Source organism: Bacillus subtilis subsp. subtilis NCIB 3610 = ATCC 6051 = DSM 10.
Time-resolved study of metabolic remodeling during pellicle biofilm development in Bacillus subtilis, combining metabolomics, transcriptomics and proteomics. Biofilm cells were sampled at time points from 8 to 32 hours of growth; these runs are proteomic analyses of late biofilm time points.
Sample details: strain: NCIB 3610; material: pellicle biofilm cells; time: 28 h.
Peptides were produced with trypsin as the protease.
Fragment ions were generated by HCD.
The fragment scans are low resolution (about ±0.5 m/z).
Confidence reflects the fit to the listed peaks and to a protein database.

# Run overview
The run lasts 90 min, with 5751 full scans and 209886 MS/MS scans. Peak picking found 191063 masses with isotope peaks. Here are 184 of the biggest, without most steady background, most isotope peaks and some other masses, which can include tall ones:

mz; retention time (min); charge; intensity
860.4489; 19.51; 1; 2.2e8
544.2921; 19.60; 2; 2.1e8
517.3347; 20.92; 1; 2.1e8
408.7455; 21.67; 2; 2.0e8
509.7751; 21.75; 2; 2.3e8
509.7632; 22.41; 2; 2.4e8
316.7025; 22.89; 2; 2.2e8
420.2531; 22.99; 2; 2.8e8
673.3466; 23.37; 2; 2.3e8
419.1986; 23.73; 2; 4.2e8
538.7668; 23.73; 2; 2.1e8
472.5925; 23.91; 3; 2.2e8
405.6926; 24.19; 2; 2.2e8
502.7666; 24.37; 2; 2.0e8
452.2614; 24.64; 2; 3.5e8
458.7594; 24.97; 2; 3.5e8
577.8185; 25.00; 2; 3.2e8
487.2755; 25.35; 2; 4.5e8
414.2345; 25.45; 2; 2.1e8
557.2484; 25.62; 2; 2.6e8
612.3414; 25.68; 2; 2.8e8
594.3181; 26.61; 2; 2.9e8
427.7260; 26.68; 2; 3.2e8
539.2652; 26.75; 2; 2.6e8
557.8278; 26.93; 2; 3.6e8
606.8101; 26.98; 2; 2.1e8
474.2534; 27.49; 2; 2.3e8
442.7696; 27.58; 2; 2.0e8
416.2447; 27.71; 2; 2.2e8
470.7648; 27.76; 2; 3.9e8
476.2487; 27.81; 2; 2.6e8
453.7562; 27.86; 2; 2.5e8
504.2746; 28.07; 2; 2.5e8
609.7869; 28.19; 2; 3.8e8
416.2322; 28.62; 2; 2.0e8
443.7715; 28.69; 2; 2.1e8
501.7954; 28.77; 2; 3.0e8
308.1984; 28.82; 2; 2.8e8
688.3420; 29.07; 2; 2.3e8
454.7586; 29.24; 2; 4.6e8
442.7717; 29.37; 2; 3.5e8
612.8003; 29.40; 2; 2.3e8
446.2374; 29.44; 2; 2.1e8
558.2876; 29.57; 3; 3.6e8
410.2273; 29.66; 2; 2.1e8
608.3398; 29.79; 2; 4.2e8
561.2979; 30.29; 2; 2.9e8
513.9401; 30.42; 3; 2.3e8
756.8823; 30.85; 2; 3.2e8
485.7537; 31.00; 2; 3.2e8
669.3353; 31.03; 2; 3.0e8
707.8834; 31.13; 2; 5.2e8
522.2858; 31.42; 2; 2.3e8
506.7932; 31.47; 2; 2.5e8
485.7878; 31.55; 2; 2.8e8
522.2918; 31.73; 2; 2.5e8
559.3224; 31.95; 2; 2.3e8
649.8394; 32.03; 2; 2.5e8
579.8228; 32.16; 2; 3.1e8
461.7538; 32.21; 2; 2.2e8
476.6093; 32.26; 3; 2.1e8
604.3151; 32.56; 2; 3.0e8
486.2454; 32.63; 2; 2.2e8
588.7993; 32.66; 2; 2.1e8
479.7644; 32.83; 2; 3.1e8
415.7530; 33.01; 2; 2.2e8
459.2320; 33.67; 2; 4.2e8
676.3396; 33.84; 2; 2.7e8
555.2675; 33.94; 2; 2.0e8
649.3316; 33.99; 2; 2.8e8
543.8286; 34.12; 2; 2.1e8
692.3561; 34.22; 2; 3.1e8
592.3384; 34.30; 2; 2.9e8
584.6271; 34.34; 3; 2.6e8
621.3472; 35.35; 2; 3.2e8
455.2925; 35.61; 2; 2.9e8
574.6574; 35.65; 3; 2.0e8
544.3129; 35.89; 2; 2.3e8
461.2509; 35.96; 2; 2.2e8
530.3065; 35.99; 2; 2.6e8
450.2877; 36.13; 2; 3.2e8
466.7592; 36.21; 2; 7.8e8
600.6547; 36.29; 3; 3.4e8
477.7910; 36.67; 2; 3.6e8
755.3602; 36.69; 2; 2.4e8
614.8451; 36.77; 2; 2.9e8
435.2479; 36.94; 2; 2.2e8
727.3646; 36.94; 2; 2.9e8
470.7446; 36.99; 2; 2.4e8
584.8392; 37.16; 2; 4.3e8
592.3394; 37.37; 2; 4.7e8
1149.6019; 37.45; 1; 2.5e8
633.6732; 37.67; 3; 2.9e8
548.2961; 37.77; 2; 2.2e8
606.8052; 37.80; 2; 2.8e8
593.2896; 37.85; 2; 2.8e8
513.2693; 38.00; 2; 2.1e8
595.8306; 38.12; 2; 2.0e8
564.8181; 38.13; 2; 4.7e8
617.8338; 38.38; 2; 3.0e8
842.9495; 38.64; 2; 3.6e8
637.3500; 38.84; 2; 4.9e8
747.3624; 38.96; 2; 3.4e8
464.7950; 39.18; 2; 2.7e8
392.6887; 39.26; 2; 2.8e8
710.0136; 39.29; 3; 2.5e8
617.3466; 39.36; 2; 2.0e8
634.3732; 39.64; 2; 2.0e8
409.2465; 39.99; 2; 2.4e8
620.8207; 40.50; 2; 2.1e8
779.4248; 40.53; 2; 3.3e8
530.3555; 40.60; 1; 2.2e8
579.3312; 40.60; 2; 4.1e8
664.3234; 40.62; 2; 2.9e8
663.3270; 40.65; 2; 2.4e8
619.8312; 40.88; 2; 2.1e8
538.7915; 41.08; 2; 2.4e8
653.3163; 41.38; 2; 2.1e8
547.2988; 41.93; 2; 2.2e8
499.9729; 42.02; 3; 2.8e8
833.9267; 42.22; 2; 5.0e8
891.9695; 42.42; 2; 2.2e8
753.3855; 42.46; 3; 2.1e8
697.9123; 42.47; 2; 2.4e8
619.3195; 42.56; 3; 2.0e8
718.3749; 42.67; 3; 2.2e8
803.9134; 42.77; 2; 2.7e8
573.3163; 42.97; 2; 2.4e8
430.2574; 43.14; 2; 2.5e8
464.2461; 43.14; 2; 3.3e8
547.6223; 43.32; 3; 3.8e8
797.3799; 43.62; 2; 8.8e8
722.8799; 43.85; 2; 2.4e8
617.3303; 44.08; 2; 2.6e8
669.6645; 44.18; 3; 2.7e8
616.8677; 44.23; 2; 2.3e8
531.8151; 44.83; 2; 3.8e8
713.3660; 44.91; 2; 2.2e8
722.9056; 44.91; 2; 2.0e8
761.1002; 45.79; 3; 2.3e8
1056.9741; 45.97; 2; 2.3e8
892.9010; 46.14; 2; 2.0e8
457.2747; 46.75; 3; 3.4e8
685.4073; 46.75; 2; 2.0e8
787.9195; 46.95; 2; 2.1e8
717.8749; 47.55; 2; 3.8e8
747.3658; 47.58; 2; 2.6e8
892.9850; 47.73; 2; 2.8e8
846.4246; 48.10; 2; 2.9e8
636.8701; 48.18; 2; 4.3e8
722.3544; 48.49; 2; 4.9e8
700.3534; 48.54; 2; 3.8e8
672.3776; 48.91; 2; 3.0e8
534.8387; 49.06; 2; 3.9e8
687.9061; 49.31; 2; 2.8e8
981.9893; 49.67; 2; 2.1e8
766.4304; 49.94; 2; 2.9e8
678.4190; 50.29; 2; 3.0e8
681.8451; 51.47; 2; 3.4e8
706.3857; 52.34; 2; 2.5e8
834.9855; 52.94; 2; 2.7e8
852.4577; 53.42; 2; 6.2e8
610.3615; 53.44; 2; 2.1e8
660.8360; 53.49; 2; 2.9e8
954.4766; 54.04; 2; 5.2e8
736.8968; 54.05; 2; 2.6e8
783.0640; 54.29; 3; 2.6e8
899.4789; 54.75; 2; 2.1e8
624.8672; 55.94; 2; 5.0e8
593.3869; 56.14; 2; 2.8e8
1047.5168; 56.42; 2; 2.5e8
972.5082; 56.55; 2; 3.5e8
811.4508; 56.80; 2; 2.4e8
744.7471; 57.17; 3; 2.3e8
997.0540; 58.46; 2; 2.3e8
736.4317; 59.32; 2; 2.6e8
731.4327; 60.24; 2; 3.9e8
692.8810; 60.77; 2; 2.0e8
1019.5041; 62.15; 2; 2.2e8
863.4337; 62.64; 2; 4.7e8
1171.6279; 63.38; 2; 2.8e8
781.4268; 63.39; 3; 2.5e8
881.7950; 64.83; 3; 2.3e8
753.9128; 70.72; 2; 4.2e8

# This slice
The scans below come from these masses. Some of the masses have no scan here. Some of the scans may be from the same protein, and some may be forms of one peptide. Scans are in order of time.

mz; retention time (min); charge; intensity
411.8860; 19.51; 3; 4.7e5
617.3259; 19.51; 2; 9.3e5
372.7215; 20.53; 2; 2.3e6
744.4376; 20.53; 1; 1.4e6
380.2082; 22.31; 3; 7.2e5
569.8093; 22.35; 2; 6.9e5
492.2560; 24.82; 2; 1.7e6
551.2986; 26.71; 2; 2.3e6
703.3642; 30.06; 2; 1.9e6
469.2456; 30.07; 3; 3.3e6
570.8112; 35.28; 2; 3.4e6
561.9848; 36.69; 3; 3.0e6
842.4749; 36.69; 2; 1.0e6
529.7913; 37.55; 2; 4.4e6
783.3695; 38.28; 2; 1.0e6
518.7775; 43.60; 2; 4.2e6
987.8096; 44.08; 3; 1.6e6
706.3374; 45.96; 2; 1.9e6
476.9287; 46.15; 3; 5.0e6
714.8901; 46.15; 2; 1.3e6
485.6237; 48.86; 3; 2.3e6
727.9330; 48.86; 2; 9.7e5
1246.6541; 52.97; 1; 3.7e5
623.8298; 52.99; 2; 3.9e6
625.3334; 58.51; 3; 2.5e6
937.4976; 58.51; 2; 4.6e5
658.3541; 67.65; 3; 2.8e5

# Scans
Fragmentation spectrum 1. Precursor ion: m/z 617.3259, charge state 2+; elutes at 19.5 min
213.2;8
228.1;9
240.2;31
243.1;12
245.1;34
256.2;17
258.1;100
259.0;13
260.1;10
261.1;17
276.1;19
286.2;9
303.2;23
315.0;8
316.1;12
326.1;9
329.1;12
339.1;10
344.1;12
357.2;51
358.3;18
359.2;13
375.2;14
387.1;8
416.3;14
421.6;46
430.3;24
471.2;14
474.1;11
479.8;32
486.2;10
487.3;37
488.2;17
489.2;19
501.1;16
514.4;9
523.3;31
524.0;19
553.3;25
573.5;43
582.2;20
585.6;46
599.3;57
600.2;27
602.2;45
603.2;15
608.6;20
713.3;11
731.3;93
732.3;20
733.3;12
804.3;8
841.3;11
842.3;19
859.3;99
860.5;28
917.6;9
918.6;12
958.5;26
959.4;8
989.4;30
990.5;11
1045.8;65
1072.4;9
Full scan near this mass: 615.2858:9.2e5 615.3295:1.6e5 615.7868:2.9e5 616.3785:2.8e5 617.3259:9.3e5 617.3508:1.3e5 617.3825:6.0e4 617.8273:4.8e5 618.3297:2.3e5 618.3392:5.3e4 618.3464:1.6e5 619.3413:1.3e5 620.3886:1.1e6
Matched peaks:
303.2 y2
416.3 y3
487.3 y4
602.2 y5
731.3 y6
859.3 y7
430.3 y7(2+)
958.5 y8
479.8 y8(2+)
1045.8 y9
523.3 y9(2+)
276.1 b3
375.2 b4
286.2 y2-NH3
713.3 y6-H2O
258.1 b3-H2O
486.2 b5-NH3
357.2 b4-H2O or y6-H2O(2+)
608.6 prec-H2O(2+)
603.2 y5 13C
732.3 y6 13C
860.5 y7 13C
959.4 y8 13C
Candidates, best first:
1. STSVQEDALRK [99%]
Source protein: Plipastatin synthase subunit D (ppsD, P94459)

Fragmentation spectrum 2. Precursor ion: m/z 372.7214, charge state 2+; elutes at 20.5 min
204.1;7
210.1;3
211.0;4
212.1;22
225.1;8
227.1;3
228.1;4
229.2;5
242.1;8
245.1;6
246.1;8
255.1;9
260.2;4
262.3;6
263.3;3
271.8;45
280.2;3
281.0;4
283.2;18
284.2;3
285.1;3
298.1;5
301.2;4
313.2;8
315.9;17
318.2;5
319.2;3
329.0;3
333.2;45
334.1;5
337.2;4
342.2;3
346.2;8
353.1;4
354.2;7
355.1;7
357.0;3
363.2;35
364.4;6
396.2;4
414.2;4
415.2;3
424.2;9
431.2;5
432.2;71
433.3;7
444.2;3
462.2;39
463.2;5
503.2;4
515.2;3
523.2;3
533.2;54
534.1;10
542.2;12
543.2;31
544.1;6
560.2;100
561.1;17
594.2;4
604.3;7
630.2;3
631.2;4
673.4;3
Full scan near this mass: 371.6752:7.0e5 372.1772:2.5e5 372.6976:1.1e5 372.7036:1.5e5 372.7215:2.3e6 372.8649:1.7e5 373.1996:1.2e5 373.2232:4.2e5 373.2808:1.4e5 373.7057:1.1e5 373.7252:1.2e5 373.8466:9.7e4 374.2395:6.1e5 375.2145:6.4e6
Matched peaks:
246.1 y2
333.2 y3
432.2 y4
560.2 y5
673.4 y6
313.2 b3
228.1 y2-H2O
229.2 y2-NH3
414.2 y4-H2O
433.3 y4 13C
561.1 y5 13C
Candidates, best first:
1. ALQVSAR [85%]
Source protein: Plipastatin synthase subunit D (ppsD, P94459) (or a close relative)

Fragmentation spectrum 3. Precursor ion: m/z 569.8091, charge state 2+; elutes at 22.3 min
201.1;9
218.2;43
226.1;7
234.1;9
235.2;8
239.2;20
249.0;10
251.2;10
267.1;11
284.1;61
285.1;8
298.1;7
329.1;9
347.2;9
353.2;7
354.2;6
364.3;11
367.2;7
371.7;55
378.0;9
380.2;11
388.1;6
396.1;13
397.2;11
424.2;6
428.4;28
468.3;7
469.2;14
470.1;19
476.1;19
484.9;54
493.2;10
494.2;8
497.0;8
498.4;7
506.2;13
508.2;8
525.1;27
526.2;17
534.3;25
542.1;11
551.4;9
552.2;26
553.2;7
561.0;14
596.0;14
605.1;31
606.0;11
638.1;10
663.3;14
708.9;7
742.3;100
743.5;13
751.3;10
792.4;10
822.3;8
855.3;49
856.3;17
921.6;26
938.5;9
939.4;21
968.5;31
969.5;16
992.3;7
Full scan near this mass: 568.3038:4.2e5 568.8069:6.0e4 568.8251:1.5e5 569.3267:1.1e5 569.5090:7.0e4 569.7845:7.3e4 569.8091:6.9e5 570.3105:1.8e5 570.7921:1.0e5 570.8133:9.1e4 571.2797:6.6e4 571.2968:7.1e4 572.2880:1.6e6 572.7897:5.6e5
Matched peaks:
218.2 y2
347.2 y3
476.1 y4
605.1 y5
742.3 y6
371.7 y6(2+)
855.3 y7
428.4 y7(2+)
968.5 y8
484.9 y8(2+)
284.1 b3
397.2 b4
534.3 b5
663.3 b6
792.4 b7
992.3 b9
201.1 y2-NH3
329.1 y3-H2O
561.0 prec-H2O(2+)
606.0 y5 13C
743.5 y6 13C
856.3 y7 13C
969.5 y8 13C
Candidates, best first:
1. AVLLHEEEAK [99%]
Source protein: Plipastatin synthase subunit D (ppsD, P94459)

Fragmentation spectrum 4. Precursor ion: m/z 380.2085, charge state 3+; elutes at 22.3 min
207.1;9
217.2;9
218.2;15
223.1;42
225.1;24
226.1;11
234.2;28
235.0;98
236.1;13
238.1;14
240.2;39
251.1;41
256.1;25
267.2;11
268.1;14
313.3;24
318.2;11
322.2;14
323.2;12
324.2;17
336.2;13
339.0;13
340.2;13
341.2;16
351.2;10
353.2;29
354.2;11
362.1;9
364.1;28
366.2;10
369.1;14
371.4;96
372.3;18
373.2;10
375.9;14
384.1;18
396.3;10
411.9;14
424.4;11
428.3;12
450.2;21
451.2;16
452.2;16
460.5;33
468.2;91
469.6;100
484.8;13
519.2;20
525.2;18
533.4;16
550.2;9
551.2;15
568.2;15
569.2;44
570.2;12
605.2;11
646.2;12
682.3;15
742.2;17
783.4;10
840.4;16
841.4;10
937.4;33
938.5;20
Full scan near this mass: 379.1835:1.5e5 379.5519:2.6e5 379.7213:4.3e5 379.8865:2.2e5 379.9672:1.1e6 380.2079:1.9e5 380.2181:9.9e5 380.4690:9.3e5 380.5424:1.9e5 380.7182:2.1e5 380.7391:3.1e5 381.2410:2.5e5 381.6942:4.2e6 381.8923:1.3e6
The same neutral mass as scan 3, at another charge and at about the same time. Recurring here: scan 3's y2, y5, y6, y6(2+), y7(2+) and y8(2+).
Matched peaks:
218.2 y2
605.2 y5
742.2 y6
371.4 y6(2+)
428.3 y7(2+)
484.8 y8(2+)
256.1 a3
Candidates, best first:
1. AVLLHEEEAK [90%]
Source protein: Plipastatin synthase subunit D (ppsD, P94459)

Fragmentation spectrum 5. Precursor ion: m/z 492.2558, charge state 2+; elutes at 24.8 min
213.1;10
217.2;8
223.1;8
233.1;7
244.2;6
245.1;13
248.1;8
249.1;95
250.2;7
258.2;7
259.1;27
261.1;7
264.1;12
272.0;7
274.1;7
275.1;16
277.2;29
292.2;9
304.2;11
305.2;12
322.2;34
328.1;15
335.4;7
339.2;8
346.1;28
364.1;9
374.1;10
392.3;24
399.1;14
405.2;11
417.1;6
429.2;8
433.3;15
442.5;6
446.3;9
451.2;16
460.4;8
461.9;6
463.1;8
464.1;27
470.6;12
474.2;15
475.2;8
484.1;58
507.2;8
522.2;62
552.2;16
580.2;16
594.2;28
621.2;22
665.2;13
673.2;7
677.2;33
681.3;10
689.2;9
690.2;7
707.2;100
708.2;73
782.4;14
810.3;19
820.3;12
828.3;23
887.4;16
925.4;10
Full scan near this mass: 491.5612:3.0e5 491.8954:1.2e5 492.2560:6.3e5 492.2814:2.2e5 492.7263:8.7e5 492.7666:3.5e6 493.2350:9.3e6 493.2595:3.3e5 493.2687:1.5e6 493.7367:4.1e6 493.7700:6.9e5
Matched peaks:
248.1 y2
305.2 y3
392.3 y4
507.2 y5
594.2 y6
707.2 y7
820.3 y8
277.2 b2
374.1 y4-H2O
259.1 b2-H2O
249.1 a2
484.1 prec-NH3(2+)
Candidates, best first:
1. YILSDSGTK [99%]
Source protein: Plipastatin synthase subunit D (ppsD, P94459)

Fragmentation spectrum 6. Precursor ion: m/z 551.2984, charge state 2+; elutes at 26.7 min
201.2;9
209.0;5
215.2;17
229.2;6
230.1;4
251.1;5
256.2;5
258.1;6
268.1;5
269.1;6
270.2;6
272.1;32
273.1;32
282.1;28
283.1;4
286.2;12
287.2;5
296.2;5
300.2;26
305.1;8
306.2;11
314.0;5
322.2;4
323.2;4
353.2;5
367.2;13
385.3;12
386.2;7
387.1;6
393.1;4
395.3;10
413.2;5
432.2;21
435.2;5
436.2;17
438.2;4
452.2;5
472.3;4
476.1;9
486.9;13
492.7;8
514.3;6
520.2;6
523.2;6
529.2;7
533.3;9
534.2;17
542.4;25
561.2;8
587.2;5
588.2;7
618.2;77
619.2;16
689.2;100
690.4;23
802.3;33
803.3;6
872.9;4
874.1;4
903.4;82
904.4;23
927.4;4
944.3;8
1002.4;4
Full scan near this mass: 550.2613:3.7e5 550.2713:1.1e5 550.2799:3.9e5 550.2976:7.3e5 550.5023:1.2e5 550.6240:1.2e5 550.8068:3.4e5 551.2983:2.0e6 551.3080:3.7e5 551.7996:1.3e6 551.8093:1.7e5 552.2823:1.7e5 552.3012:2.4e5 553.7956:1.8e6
Matched peaks:
432.2 y4
561.2 y5
618.2 y6
689.2 y7
802.3 y8
903.4 y9
452.2 y9(2+)
1002.4 y10
300.2 b3
413.2 b4
927.4 b10
492.7 y10-H2O(2+)
282.1 b3-H2O
395.3 b4-H2O
523.2 b6-H2O
272.1 a3
385.3 a4
542.4 prec-H2O(2+)
619.2 y6 13C
690.4 y7 13C
803.3 y8 13C
904.4 y9 13C
Candidates, best first:
1. VVTLAGEAADR [99%]
Source protein: Plipastatin synthase subunit D (ppsD, P94459)

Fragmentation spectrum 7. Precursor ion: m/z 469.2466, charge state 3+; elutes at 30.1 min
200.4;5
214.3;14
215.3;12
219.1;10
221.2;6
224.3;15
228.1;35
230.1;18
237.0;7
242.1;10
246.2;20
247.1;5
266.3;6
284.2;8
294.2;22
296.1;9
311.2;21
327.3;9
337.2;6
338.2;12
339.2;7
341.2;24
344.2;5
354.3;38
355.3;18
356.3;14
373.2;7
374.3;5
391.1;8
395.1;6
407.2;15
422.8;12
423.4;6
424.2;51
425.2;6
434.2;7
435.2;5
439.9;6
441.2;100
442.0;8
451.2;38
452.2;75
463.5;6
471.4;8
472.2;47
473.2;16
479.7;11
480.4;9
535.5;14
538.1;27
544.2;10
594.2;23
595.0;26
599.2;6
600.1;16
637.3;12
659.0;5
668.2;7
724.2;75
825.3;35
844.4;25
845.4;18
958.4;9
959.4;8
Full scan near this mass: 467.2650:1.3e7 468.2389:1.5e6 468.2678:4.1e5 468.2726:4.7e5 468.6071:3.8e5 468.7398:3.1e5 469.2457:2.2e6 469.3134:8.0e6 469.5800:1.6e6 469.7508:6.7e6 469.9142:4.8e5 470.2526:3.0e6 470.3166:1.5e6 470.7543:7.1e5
Matched peaks:
246.2 y2
472.2 y4
600.1 y5
844.4 y7
422.8 y7(2+)
958.4 y8
479.7 y8(2+)
594.2 y10(2+)
219.1 b2
228.1 y2-H2O
544.2 b5-H2O or y9(2+)
473.2 y4 13C
Candidates, best first:
1. AFTQNPFKPEAR [99%]
Source protein: Plipastatin synthase subunit D (ppsD, P94459)

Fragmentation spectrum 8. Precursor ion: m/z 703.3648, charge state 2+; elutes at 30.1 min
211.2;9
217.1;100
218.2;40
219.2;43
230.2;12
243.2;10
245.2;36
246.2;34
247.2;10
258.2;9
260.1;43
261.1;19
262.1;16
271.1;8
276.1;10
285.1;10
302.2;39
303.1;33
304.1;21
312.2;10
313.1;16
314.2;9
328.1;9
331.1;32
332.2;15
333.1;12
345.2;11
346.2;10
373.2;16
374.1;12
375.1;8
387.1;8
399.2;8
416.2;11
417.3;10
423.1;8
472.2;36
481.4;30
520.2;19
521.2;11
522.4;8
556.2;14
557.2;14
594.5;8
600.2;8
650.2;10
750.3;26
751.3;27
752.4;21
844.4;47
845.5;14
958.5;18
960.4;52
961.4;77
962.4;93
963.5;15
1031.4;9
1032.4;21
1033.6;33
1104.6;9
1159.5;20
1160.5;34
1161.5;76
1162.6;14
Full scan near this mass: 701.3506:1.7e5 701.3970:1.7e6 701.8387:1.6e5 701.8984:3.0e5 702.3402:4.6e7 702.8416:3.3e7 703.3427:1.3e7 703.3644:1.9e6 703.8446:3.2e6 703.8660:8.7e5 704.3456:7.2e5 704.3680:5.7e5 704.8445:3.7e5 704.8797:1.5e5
Same neutral mass as scan 7, in a different charge state and at about the same time. The peaks in common include that scan's b2, y4, y5, y7, y8 and y10(2+).
Matched peaks:
472.2 y4
600.2 y5
844.4 y7
958.5 y8
594.5 y10(2+)
219.2 b2
1031.4 b9
1160.5 b10
302.2 b3-H2O
845.5 y7 13C
Candidates, best first:
1. AFTQNPFKPEAR [99%]
Source protein: Plipastatin synthase subunit D (ppsD, P94459)

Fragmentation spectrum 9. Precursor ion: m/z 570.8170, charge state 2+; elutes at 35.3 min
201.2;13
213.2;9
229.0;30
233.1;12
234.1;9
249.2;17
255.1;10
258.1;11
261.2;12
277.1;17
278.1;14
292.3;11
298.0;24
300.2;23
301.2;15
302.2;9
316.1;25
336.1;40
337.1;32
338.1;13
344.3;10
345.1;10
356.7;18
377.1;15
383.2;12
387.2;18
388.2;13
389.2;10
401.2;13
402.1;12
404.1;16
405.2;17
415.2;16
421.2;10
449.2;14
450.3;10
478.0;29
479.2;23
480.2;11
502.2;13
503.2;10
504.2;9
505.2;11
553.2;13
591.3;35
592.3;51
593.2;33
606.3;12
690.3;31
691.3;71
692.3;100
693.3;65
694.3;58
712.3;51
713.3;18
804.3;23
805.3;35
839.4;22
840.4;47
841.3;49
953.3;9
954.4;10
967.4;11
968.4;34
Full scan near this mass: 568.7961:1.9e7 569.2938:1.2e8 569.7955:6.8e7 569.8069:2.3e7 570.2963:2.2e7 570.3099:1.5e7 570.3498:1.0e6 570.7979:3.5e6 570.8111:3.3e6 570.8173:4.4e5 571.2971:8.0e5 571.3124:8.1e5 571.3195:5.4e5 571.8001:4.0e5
Matched peaks:
415.2 y4
502.2 y5
712.3 y7
356.7 y7(2+)
229.0 b2
316.1 b3
300.2 y3-H2O
298.0 b3-H2O
805.3 b8-H2O
201.2 a2
401.2 a4
713.3 y7 13C
Candidates, best first:
1. LDSLPLSPNGK [95%]
Source protein: Plipastatin synthase subunit D (ppsD, P94459)

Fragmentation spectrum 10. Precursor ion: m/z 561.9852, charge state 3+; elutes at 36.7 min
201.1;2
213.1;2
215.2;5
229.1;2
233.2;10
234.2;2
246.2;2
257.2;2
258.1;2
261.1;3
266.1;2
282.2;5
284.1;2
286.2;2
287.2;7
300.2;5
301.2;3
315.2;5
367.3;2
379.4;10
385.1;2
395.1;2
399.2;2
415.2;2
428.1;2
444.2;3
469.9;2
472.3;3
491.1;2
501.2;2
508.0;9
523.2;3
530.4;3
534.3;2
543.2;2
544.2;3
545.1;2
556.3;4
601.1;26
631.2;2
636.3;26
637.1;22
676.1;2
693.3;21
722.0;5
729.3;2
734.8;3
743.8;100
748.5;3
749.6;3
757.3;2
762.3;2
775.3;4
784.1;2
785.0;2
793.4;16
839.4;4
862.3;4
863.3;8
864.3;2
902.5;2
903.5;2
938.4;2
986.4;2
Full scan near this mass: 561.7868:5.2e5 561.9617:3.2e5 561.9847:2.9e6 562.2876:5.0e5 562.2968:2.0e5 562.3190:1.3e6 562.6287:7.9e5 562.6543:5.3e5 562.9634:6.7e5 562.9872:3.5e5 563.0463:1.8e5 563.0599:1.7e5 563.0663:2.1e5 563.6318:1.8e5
Matched peaks:
246.2 y2
379.4 y6(2+)
508.0 y9(2+)
636.3 y12(2+)
693.3 y13(2+)
743.8 y14(2+)
793.4 y15(2+)
300.2 b3
229.1 y2-NH3
282.2 b3-H2O
601.1 y11(2+) or y5
Candidates, best first:
1. VVTLAGEAADRELIAR [99%]
Source protein: Plipastatin synthase subunit D (ppsD, P94459)

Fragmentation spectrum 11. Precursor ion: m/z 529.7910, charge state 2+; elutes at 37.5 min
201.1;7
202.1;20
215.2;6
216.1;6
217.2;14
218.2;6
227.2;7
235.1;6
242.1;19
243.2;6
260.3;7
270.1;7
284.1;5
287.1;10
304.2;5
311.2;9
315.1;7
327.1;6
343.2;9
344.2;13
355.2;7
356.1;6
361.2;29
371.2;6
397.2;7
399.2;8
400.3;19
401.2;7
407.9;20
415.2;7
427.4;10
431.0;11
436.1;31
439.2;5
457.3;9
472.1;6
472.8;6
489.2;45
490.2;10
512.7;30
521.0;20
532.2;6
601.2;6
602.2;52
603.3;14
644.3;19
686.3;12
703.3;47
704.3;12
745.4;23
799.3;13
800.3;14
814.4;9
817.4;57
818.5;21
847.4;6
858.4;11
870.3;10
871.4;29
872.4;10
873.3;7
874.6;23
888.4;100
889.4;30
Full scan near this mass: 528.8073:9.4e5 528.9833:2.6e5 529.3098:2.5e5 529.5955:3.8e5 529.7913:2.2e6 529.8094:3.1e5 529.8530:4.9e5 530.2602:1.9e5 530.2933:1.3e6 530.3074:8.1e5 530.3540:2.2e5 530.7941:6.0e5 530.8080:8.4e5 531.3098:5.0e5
Matched peaks:
361.2 y2
489.2 y3
602.2 y4
703.3 y5
817.4 y6
888.4 y7
242.1 b3
356.1 b4
457.3 b5
344.2 y2-NH3
472.1 y3-NH3
686.3 y5-NH3
871.4 y7-NH3
439.2 b5-H2O
343.2 y2-H2O or y5-H2O(2+)
521.0 prec-H2O(2+)
490.2 y3 13C
603.3 y4 13C
704.3 y5 13C
818.5 y6 13C
872.4 y7-NH3 13C
889.4 y7 13C
Candidates, best first:
1. GIANTLQWR [99%]
Source protein: Plipastatin synthase subunit D (ppsD, P94459) (or a close relative)

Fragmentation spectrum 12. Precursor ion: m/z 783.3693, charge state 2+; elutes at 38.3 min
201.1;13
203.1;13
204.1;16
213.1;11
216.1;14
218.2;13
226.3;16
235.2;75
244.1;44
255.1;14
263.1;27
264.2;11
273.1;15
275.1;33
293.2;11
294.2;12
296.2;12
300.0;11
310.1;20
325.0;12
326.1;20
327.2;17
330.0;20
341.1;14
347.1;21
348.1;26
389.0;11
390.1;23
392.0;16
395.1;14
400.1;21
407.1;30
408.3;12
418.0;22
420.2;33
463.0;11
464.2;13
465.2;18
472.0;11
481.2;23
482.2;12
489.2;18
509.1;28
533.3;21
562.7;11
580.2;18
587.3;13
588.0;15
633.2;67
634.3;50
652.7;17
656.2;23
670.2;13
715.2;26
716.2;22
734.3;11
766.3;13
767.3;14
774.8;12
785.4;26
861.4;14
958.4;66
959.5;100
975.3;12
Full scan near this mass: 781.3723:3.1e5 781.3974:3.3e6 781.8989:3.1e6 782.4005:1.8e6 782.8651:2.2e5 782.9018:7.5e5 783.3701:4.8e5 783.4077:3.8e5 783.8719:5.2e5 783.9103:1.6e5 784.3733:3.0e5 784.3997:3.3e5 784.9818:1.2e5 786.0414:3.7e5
Matched peaks:
244.1 y2
407.1 y3
633.2 y5
861.4 y7
958.4 y8
509.1 b5
481.2 a5
580.2 a6
408.3 y3 13C
Candidates, best first:
1. AGGC[Carbamidomethyl]YVPIDPEYPK [90%]
Source protein: Plipastatin synthase subunit D (ppsD, P94459)

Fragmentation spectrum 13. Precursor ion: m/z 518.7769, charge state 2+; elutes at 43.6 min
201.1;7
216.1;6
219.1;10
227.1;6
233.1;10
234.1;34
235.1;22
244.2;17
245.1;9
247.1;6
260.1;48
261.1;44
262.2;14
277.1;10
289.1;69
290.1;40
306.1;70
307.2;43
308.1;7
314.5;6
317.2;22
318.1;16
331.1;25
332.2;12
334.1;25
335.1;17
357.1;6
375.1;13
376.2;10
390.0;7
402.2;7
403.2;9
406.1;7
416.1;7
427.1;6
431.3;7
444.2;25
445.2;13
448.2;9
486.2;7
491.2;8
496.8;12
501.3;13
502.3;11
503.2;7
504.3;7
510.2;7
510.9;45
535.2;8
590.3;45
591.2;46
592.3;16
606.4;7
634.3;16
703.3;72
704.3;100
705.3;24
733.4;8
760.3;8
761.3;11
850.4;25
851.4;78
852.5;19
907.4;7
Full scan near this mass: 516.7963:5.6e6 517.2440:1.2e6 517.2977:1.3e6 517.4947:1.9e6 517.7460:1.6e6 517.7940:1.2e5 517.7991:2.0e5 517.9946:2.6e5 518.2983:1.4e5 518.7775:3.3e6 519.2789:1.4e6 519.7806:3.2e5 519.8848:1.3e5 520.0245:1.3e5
Matched peaks:
260.1 y2
375.1 y3
590.3 y5
703.3 y6
850.4 y7
334.1 b2
357.1 y3-H2O
486.2 y4-NH3
760.3 b6-NH3
306.1 a2
634.3 a5
Candidates, best first:
1. WFLSQDIK [99%]
Source protein: Plipastatin synthase subunit D (ppsD, P94459)

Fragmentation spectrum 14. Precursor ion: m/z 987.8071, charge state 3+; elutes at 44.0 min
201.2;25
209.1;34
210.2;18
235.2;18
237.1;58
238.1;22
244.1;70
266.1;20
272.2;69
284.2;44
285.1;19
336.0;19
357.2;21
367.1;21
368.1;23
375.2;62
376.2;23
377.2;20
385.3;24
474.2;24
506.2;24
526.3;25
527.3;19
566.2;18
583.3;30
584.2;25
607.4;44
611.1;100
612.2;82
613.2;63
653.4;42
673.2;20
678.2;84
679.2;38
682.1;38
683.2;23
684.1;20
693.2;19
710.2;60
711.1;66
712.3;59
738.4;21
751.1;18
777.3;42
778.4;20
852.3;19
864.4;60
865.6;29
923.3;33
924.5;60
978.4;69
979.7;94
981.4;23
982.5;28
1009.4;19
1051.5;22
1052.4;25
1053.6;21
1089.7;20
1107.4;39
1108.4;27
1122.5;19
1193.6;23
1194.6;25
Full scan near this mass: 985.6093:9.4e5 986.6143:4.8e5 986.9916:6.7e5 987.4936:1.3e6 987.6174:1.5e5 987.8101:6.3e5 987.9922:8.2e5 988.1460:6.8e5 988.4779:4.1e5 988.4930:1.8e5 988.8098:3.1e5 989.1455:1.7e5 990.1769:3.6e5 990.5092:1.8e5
Matched peaks:
506.2 y4
607.4 y5
678.2 y6
777.3 y7
864.4 y8
978.4 y9
1107.4 y10
653.4 y12(2+)
682.1 y13(2+)
201.2 b2
272.2 b3
385.3 b4
1009.4 b9
1122.5 b10
1193.6 b11
367.1 b4-H2O
244.1 a3
852.3 a8
981.4 a9
679.2 y6 13C
778.4 y7 13C
865.6 y8 13C
1108.4 y10 13C
Candidates, best first:
1. SLAIC[Carbamidomethyl]PHTELANEYGPTENSVATTVMR [99%]
Source protein: Plipastatin synthase subunit D (ppsD, P94459)

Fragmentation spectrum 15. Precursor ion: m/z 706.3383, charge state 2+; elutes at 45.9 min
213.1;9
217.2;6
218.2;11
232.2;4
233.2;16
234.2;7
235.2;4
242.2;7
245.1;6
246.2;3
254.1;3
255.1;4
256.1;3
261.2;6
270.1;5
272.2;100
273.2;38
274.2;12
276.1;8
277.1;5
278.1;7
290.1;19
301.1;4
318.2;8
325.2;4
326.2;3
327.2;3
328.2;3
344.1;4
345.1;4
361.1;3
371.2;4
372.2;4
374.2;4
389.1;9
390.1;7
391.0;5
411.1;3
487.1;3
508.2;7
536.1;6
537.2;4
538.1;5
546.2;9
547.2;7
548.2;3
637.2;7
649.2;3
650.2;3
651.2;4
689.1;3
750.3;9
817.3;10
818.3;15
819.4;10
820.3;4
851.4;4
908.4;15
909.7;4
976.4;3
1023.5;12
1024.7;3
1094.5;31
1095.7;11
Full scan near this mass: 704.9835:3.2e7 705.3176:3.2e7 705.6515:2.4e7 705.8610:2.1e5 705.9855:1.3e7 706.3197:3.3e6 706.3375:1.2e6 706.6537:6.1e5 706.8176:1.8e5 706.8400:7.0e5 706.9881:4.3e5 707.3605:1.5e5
Matched peaks:
232.2 y2
345.1 y3
508.2 y4
637.2 y5
750.3 y6
851.4 y7
908.4 y8
1023.5 y9
1094.5 y10
318.2 b2
389.1 b3
327.2 y3-H2O
371.2 b3-H2O
290.1 a2
361.1 a3
1024.7 y9 13C
1095.7 y10 13C
Candidates, best first:
1. WMADGTLEYLGR [50%]
2. WMADGTIEYLGR [50%]
Source protein: Plipastatin synthase subunit D (ppsD, P94459)

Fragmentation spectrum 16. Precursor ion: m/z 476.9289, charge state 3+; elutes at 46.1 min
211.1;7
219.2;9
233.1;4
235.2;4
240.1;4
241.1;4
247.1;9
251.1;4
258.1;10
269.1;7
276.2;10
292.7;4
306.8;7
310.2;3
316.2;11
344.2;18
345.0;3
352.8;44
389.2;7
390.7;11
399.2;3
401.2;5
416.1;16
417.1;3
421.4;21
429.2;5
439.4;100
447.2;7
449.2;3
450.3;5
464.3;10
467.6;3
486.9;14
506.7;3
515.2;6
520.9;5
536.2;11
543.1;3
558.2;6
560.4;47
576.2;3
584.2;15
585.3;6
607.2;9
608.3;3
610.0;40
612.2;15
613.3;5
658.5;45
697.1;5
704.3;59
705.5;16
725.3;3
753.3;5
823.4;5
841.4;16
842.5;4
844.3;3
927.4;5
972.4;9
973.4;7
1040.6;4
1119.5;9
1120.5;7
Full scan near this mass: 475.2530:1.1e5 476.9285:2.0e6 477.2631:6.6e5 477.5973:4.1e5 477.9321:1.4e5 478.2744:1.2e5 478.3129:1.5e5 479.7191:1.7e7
Matched peaks:
276.2 y2
389.2 y3
536.2 y4
607.2 y5
704.3 y6
352.8 y6(2+)
841.4 y7
421.4 y7(2+)
972.4 y8
486.9 y8(2+)
1119.5 y9
560.4 y9(2+)
610.0 y10(2+)
658.5 y11(2+)
439.4 y11(3+)
211.1 b2
310.2 b3
725.3 b6
447.2 b8(2+)
1040.6 b9
520.9 b9(2+)
258.1 y2-H2O
344.2 y6-NH3(2+) or y6-H2O(2+)
608.3 y5 13C
705.5 y6 13C
842.5 y7 13C
1120.5 y9 13C
Candidates, best first:
1. LPVFMHPAFIEK [99%]
Source protein: Plipastatin synthase subunit D (ppsD, P94459)

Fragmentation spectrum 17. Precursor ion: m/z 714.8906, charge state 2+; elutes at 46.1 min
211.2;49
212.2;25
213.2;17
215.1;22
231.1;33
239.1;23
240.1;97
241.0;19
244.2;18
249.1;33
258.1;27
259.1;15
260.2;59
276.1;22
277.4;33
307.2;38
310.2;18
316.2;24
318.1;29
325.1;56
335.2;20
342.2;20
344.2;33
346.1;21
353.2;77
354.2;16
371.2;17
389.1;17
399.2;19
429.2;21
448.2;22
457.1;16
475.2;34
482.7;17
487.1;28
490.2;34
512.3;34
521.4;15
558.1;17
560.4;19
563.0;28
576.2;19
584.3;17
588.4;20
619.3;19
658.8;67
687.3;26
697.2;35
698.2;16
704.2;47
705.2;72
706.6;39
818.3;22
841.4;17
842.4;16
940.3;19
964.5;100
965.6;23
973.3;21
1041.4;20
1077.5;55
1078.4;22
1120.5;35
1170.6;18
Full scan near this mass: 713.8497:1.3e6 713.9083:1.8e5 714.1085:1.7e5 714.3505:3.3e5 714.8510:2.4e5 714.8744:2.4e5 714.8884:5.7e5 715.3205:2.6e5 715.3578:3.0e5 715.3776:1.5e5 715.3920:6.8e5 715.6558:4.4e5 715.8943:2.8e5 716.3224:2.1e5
The same neutral mass as scan 16, in a different charge state and at about the same time. The peaks in common include that scan's b3, y2, y3, y6, y6(2+), y7, y8(2+) and y11(2+).
Matched peaks:
276.1 y2
389.1 y3
704.2 y6
353.2 y6(2+)
841.4 y7
487.1 y8(2+)
658.8 y11(2+)
211.2 b2
310.2 b3
457.1 b4
588.4 b5
258.1 y2-H2O
371.2 y3-H2O
687.3 y6-NH3
429.2 a4
560.4 a5 or y9(2+)
Candidates, best first:
1. LPVFMHPAFIEK [99%]
Source protein: Plipastatin synthase subunit D (ppsD, P94459)

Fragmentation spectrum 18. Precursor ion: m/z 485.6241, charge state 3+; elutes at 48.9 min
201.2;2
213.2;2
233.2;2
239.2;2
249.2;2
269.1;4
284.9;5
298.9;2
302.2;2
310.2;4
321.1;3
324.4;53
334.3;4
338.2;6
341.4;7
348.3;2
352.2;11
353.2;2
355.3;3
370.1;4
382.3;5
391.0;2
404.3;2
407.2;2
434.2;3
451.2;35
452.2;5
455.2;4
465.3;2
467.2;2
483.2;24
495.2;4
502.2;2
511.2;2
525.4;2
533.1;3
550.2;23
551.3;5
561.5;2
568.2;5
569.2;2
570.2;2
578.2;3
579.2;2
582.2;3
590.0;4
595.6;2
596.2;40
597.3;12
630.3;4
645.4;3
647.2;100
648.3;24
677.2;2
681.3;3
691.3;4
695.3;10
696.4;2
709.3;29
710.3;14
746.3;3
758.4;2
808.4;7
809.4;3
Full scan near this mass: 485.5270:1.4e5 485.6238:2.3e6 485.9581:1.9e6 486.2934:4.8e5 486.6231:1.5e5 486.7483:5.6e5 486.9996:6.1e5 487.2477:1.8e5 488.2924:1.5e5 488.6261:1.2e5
Matched peaks:
338.2 y2
451.2 y3
550.2 y4
647.2 y5
324.4 y5(2+)
746.3 y6
352.2 b3
483.2 b4
596.2 b5
709.3 b6
808.4 b7
630.3 y5-NH3
691.3 b6-H2O
353.2 b3 13C
452.2 y3 13C
551.3 y4 13C
597.3 b5 13C
648.3 y5 13C
710.3 b6 13C
809.4 b7 13C
Candidates, best first:
1. ITHMIIVPVLYR [99%]
Source protein: Plipastatin synthase subunit D (ppsD, P94459)

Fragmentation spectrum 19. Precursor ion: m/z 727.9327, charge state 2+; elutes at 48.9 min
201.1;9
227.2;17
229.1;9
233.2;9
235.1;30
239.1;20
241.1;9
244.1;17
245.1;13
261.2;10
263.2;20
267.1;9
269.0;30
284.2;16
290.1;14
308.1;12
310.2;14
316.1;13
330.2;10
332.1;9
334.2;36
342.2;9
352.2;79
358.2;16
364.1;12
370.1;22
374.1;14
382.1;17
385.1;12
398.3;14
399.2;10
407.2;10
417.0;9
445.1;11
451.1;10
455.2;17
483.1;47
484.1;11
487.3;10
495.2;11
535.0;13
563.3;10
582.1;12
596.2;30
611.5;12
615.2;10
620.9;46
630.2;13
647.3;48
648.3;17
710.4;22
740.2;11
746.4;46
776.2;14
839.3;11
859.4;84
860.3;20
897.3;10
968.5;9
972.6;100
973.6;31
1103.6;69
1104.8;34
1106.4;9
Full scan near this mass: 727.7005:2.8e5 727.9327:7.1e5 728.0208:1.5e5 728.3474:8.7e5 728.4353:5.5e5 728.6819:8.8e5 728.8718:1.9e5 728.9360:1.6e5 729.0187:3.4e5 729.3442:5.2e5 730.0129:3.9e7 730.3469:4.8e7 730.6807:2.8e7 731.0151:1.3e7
Same neutral mass as scan 18, in a different charge state and at about the same time. Shared peaks include that scan's b3, b4, b5, y3, y5 and y6.
Matched peaks:
451.1 y3
647.3 y5
746.4 y6
859.4 y7
972.6 y8
1103.6 y9
620.9 y10(2+)
352.2 b3
483.1 b4
596.2 b5
455.2 a4
484.1 b4 13C
648.3 y5 13C
860.3 y7 13C
973.6 y8 13C
Candidates, best first:
1. ITHMIIVPVLYR [99%]
Source protein: Plipastatin synthase subunit D (ppsD, P94459)

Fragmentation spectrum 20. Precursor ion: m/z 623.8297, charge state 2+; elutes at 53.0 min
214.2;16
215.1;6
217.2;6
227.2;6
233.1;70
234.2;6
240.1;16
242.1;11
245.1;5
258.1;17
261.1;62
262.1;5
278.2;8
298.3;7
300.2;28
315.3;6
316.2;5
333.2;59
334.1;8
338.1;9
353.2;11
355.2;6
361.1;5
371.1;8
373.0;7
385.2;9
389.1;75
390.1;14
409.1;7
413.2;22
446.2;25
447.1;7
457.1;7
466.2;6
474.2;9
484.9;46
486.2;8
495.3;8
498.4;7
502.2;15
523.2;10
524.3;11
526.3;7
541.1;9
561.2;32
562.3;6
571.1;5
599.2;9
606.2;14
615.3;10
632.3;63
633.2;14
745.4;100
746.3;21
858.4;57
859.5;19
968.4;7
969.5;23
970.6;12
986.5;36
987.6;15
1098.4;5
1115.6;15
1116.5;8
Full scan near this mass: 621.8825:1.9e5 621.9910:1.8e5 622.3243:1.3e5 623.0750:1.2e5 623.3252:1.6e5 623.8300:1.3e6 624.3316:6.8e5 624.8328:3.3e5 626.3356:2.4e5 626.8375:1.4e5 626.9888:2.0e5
Matched peaks:
333.2 y2
446.2 y3
561.2 y4
632.3 y5
745.4 y6
858.4 y7
986.5 y8
1115.6 y9
261.1 b2
389.1 b3
502.2 b4
315.3 y2-H2O
968.4 y8-H2O
969.5 y8-NH3
484.9 y8-H2O(2+)
371.1 b3-H2O
233.1 a2
361.1 a3
474.2 a4
390.1 b3 13C
447.1 y3 13C
562.3 y4 13C
633.2 y5 13C
746.3 y6 13C
859.5 y7 13C
970.6 y8-NH3 13C
987.6 y8 13C
1116.5 y9 13C
Candidates, best first:
1. MEQILADIWK [99%]
Source protein: Plipastatin synthase subunit D (ppsD, P94459)

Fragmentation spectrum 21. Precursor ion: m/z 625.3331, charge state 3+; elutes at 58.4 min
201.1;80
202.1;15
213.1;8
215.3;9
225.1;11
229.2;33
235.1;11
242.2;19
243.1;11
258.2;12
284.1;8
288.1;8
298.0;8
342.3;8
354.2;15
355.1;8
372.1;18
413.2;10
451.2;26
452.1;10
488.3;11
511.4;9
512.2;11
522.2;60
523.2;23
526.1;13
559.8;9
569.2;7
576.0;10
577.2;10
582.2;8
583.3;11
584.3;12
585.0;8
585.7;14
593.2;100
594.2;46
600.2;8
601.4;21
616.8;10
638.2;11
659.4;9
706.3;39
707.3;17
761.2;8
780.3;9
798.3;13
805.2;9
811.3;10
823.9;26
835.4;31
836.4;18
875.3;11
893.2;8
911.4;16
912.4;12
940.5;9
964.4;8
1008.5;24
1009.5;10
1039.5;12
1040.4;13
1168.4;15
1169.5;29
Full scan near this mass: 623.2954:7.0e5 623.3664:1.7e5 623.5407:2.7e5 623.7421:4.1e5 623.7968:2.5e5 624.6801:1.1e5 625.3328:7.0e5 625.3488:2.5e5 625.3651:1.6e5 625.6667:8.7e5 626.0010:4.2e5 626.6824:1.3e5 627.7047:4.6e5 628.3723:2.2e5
Matched peaks:
288.1 y2
451.2 y3
522.2 y4
593.2 y5
706.3 y6
835.4 y7
229.2 b2
600.2 b5
798.3 b7
911.4 b8
1039.5 b9
1168.4 b10
585.0 b10(2+)
582.2 b5-H2O
780.3 b7-H2O
511.4 b9-H2O(2+)
201.1 a2
452.1 y3 13C
523.2 y4 13C
594.2 y5 13C
707.3 y6 13C
836.4 y7 13C
912.4 b8 13C
Candidates, best first:
1. DLFSHPTIQELAAYIR [99%]
Source protein: Plipastatin synthase subunit D (ppsD, P94459)

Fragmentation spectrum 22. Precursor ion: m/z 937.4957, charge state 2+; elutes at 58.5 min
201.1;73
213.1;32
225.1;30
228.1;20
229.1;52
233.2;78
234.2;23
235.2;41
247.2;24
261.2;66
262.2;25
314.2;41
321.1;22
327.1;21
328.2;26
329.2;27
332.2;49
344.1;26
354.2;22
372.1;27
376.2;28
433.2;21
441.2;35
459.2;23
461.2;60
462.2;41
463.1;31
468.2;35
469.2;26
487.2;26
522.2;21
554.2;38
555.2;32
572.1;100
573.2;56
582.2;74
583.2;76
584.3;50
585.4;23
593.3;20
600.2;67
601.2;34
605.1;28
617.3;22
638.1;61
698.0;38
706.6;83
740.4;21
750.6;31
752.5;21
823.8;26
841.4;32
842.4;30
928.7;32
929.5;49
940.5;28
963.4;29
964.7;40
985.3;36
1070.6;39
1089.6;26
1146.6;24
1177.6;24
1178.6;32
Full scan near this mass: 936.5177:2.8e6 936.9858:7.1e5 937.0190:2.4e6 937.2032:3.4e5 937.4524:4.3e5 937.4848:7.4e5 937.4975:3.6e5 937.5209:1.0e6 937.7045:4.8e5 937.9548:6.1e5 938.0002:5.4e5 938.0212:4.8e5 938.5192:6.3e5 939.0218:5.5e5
The same neutral mass as scan 21, in a different charge state and at about the same time. Shared peaks include scan 21's b2, b5, y4 and y5.
Matched peaks:
522.2 y4
593.3 y5
963.4 y8
1177.6 y10
638.1 y11(2+)
823.8 y14(2+)
229.1 b2
376.2 b3
600.2 b5
433.2 y3-H2O
582.2 b5-H2O
201.1 a2
706.6 y12(2+) or y6
928.7 prec-H2O(2+)
601.2 b5 13C
Candidates, best first:
1. DLFSHPTIQELAAYIR [99%]
Source protein: Plipastatin synthase subunit D (ppsD, P94459)

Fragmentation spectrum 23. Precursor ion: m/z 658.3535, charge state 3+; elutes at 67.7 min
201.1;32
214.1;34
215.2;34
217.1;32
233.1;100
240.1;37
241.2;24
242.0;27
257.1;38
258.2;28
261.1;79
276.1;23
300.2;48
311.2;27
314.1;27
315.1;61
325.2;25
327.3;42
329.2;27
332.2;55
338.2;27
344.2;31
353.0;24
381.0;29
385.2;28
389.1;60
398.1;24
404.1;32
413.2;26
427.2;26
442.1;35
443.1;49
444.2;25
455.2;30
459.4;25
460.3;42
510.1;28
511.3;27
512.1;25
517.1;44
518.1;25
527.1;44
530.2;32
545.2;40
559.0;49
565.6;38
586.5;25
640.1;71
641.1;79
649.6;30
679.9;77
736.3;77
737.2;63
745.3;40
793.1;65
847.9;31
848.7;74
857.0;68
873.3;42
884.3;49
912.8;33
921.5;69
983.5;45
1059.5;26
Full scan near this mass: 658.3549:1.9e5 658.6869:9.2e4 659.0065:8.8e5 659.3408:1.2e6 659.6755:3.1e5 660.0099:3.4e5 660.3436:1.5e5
Against scan 20, this peptide measures about 726.39 Da heavier. Recurring here: scan 20's b2 and b3. Shifted by that mass: scan 20's y2 to 1059.5 (y9 here).
Matched peaks:
276.1 y2
404.1 y4
517.1 y5
745.3 y7
873.3 y8
1059.5 y9
530.2 y9(2+)
679.9 y12(2+)
736.3 y13(2+)
793.1 y14(2+)
857.0 y15(2+)
921.5 y16(2+)
261.1 b2
389.1 b3
329.2 y3-H2O
233.1 a2
Candidates, best first:
1. MEQILADIWKEVLGAEK [99%]
Source protein: Plipastatin synthase subunit D (ppsD, P94459)

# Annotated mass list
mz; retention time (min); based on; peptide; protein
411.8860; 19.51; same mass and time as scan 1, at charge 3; STSVQEDALRK; ppsD
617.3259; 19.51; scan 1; STSVQEDALRK; ppsD
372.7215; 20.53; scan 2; ALQVSAR; ppsD (or a close relative)
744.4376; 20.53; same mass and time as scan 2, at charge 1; ALQVSAR; ppsD (or a close relative)
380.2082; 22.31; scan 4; AVLLHEEEAK; ppsD
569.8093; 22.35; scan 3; AVLLHEEEAK; ppsD
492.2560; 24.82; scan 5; YILSDSGTK; ppsD
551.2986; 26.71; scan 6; VVTLAGEAADR; ppsD
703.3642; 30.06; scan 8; AFTQNPFKPEAR; ppsD
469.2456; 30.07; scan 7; AFTQNPFKPEAR; ppsD
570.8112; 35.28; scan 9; LDSLPLSPNGK; ppsD
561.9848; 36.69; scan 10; VVTLAGEAADRELIAR; ppsD
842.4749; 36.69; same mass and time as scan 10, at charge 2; VVTLAGEAADRELIAR; ppsD
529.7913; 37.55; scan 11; GIANTLQWR; ppsD (or a close relative)
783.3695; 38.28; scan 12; AGGC[Carbamidomethyl]YVPIDPEYPK; ppsD
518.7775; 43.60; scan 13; WFLSQDIK; ppsD
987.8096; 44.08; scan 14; SLAIC[Carbamidomethyl]PHTELANEYGPTENSVATTVMR; ppsD
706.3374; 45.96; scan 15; WMADGTLEYLGR (I or L uncertain); ppsD
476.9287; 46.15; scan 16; LPVFMHPAFIEK; ppsD
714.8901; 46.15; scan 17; LPVFMHPAFIEK; ppsD
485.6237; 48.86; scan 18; ITHMIIVPVLYR; ppsD
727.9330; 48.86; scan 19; ITHMIIVPVLYR; ppsD
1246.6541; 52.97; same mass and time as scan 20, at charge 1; MEQILADIWK; ppsD
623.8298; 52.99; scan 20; MEQILADIWK; ppsD
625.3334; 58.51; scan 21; DLFSHPTIQELAAYIR; ppsD
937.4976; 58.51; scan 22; DLFSHPTIQELAAYIR; ppsD
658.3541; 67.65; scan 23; MEQILADIWKEVLGAEK; ppsD

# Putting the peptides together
- Scans 1, 2, 3, 4, 5, 6, 7, 8, 9, 10, 11, 12, 13, 14, 15, 16, 17, 18, 19, 20, 21, 22 and 23: 18 peptides of Plipastatin synthase subunit D (ppsD, P94459). These scans cover residues 2606-2619, 2624-2632, 2697-2705, 2742-2751, 2765-2776, 2792-2834, 2892-2903, 2913-2924, 2991-3013, 3039-3055, 3072-3078, 3090-3105, 3128-3135 and 3149-3159 of its 3603 residues. 2 of the peptides could also come from a close relative.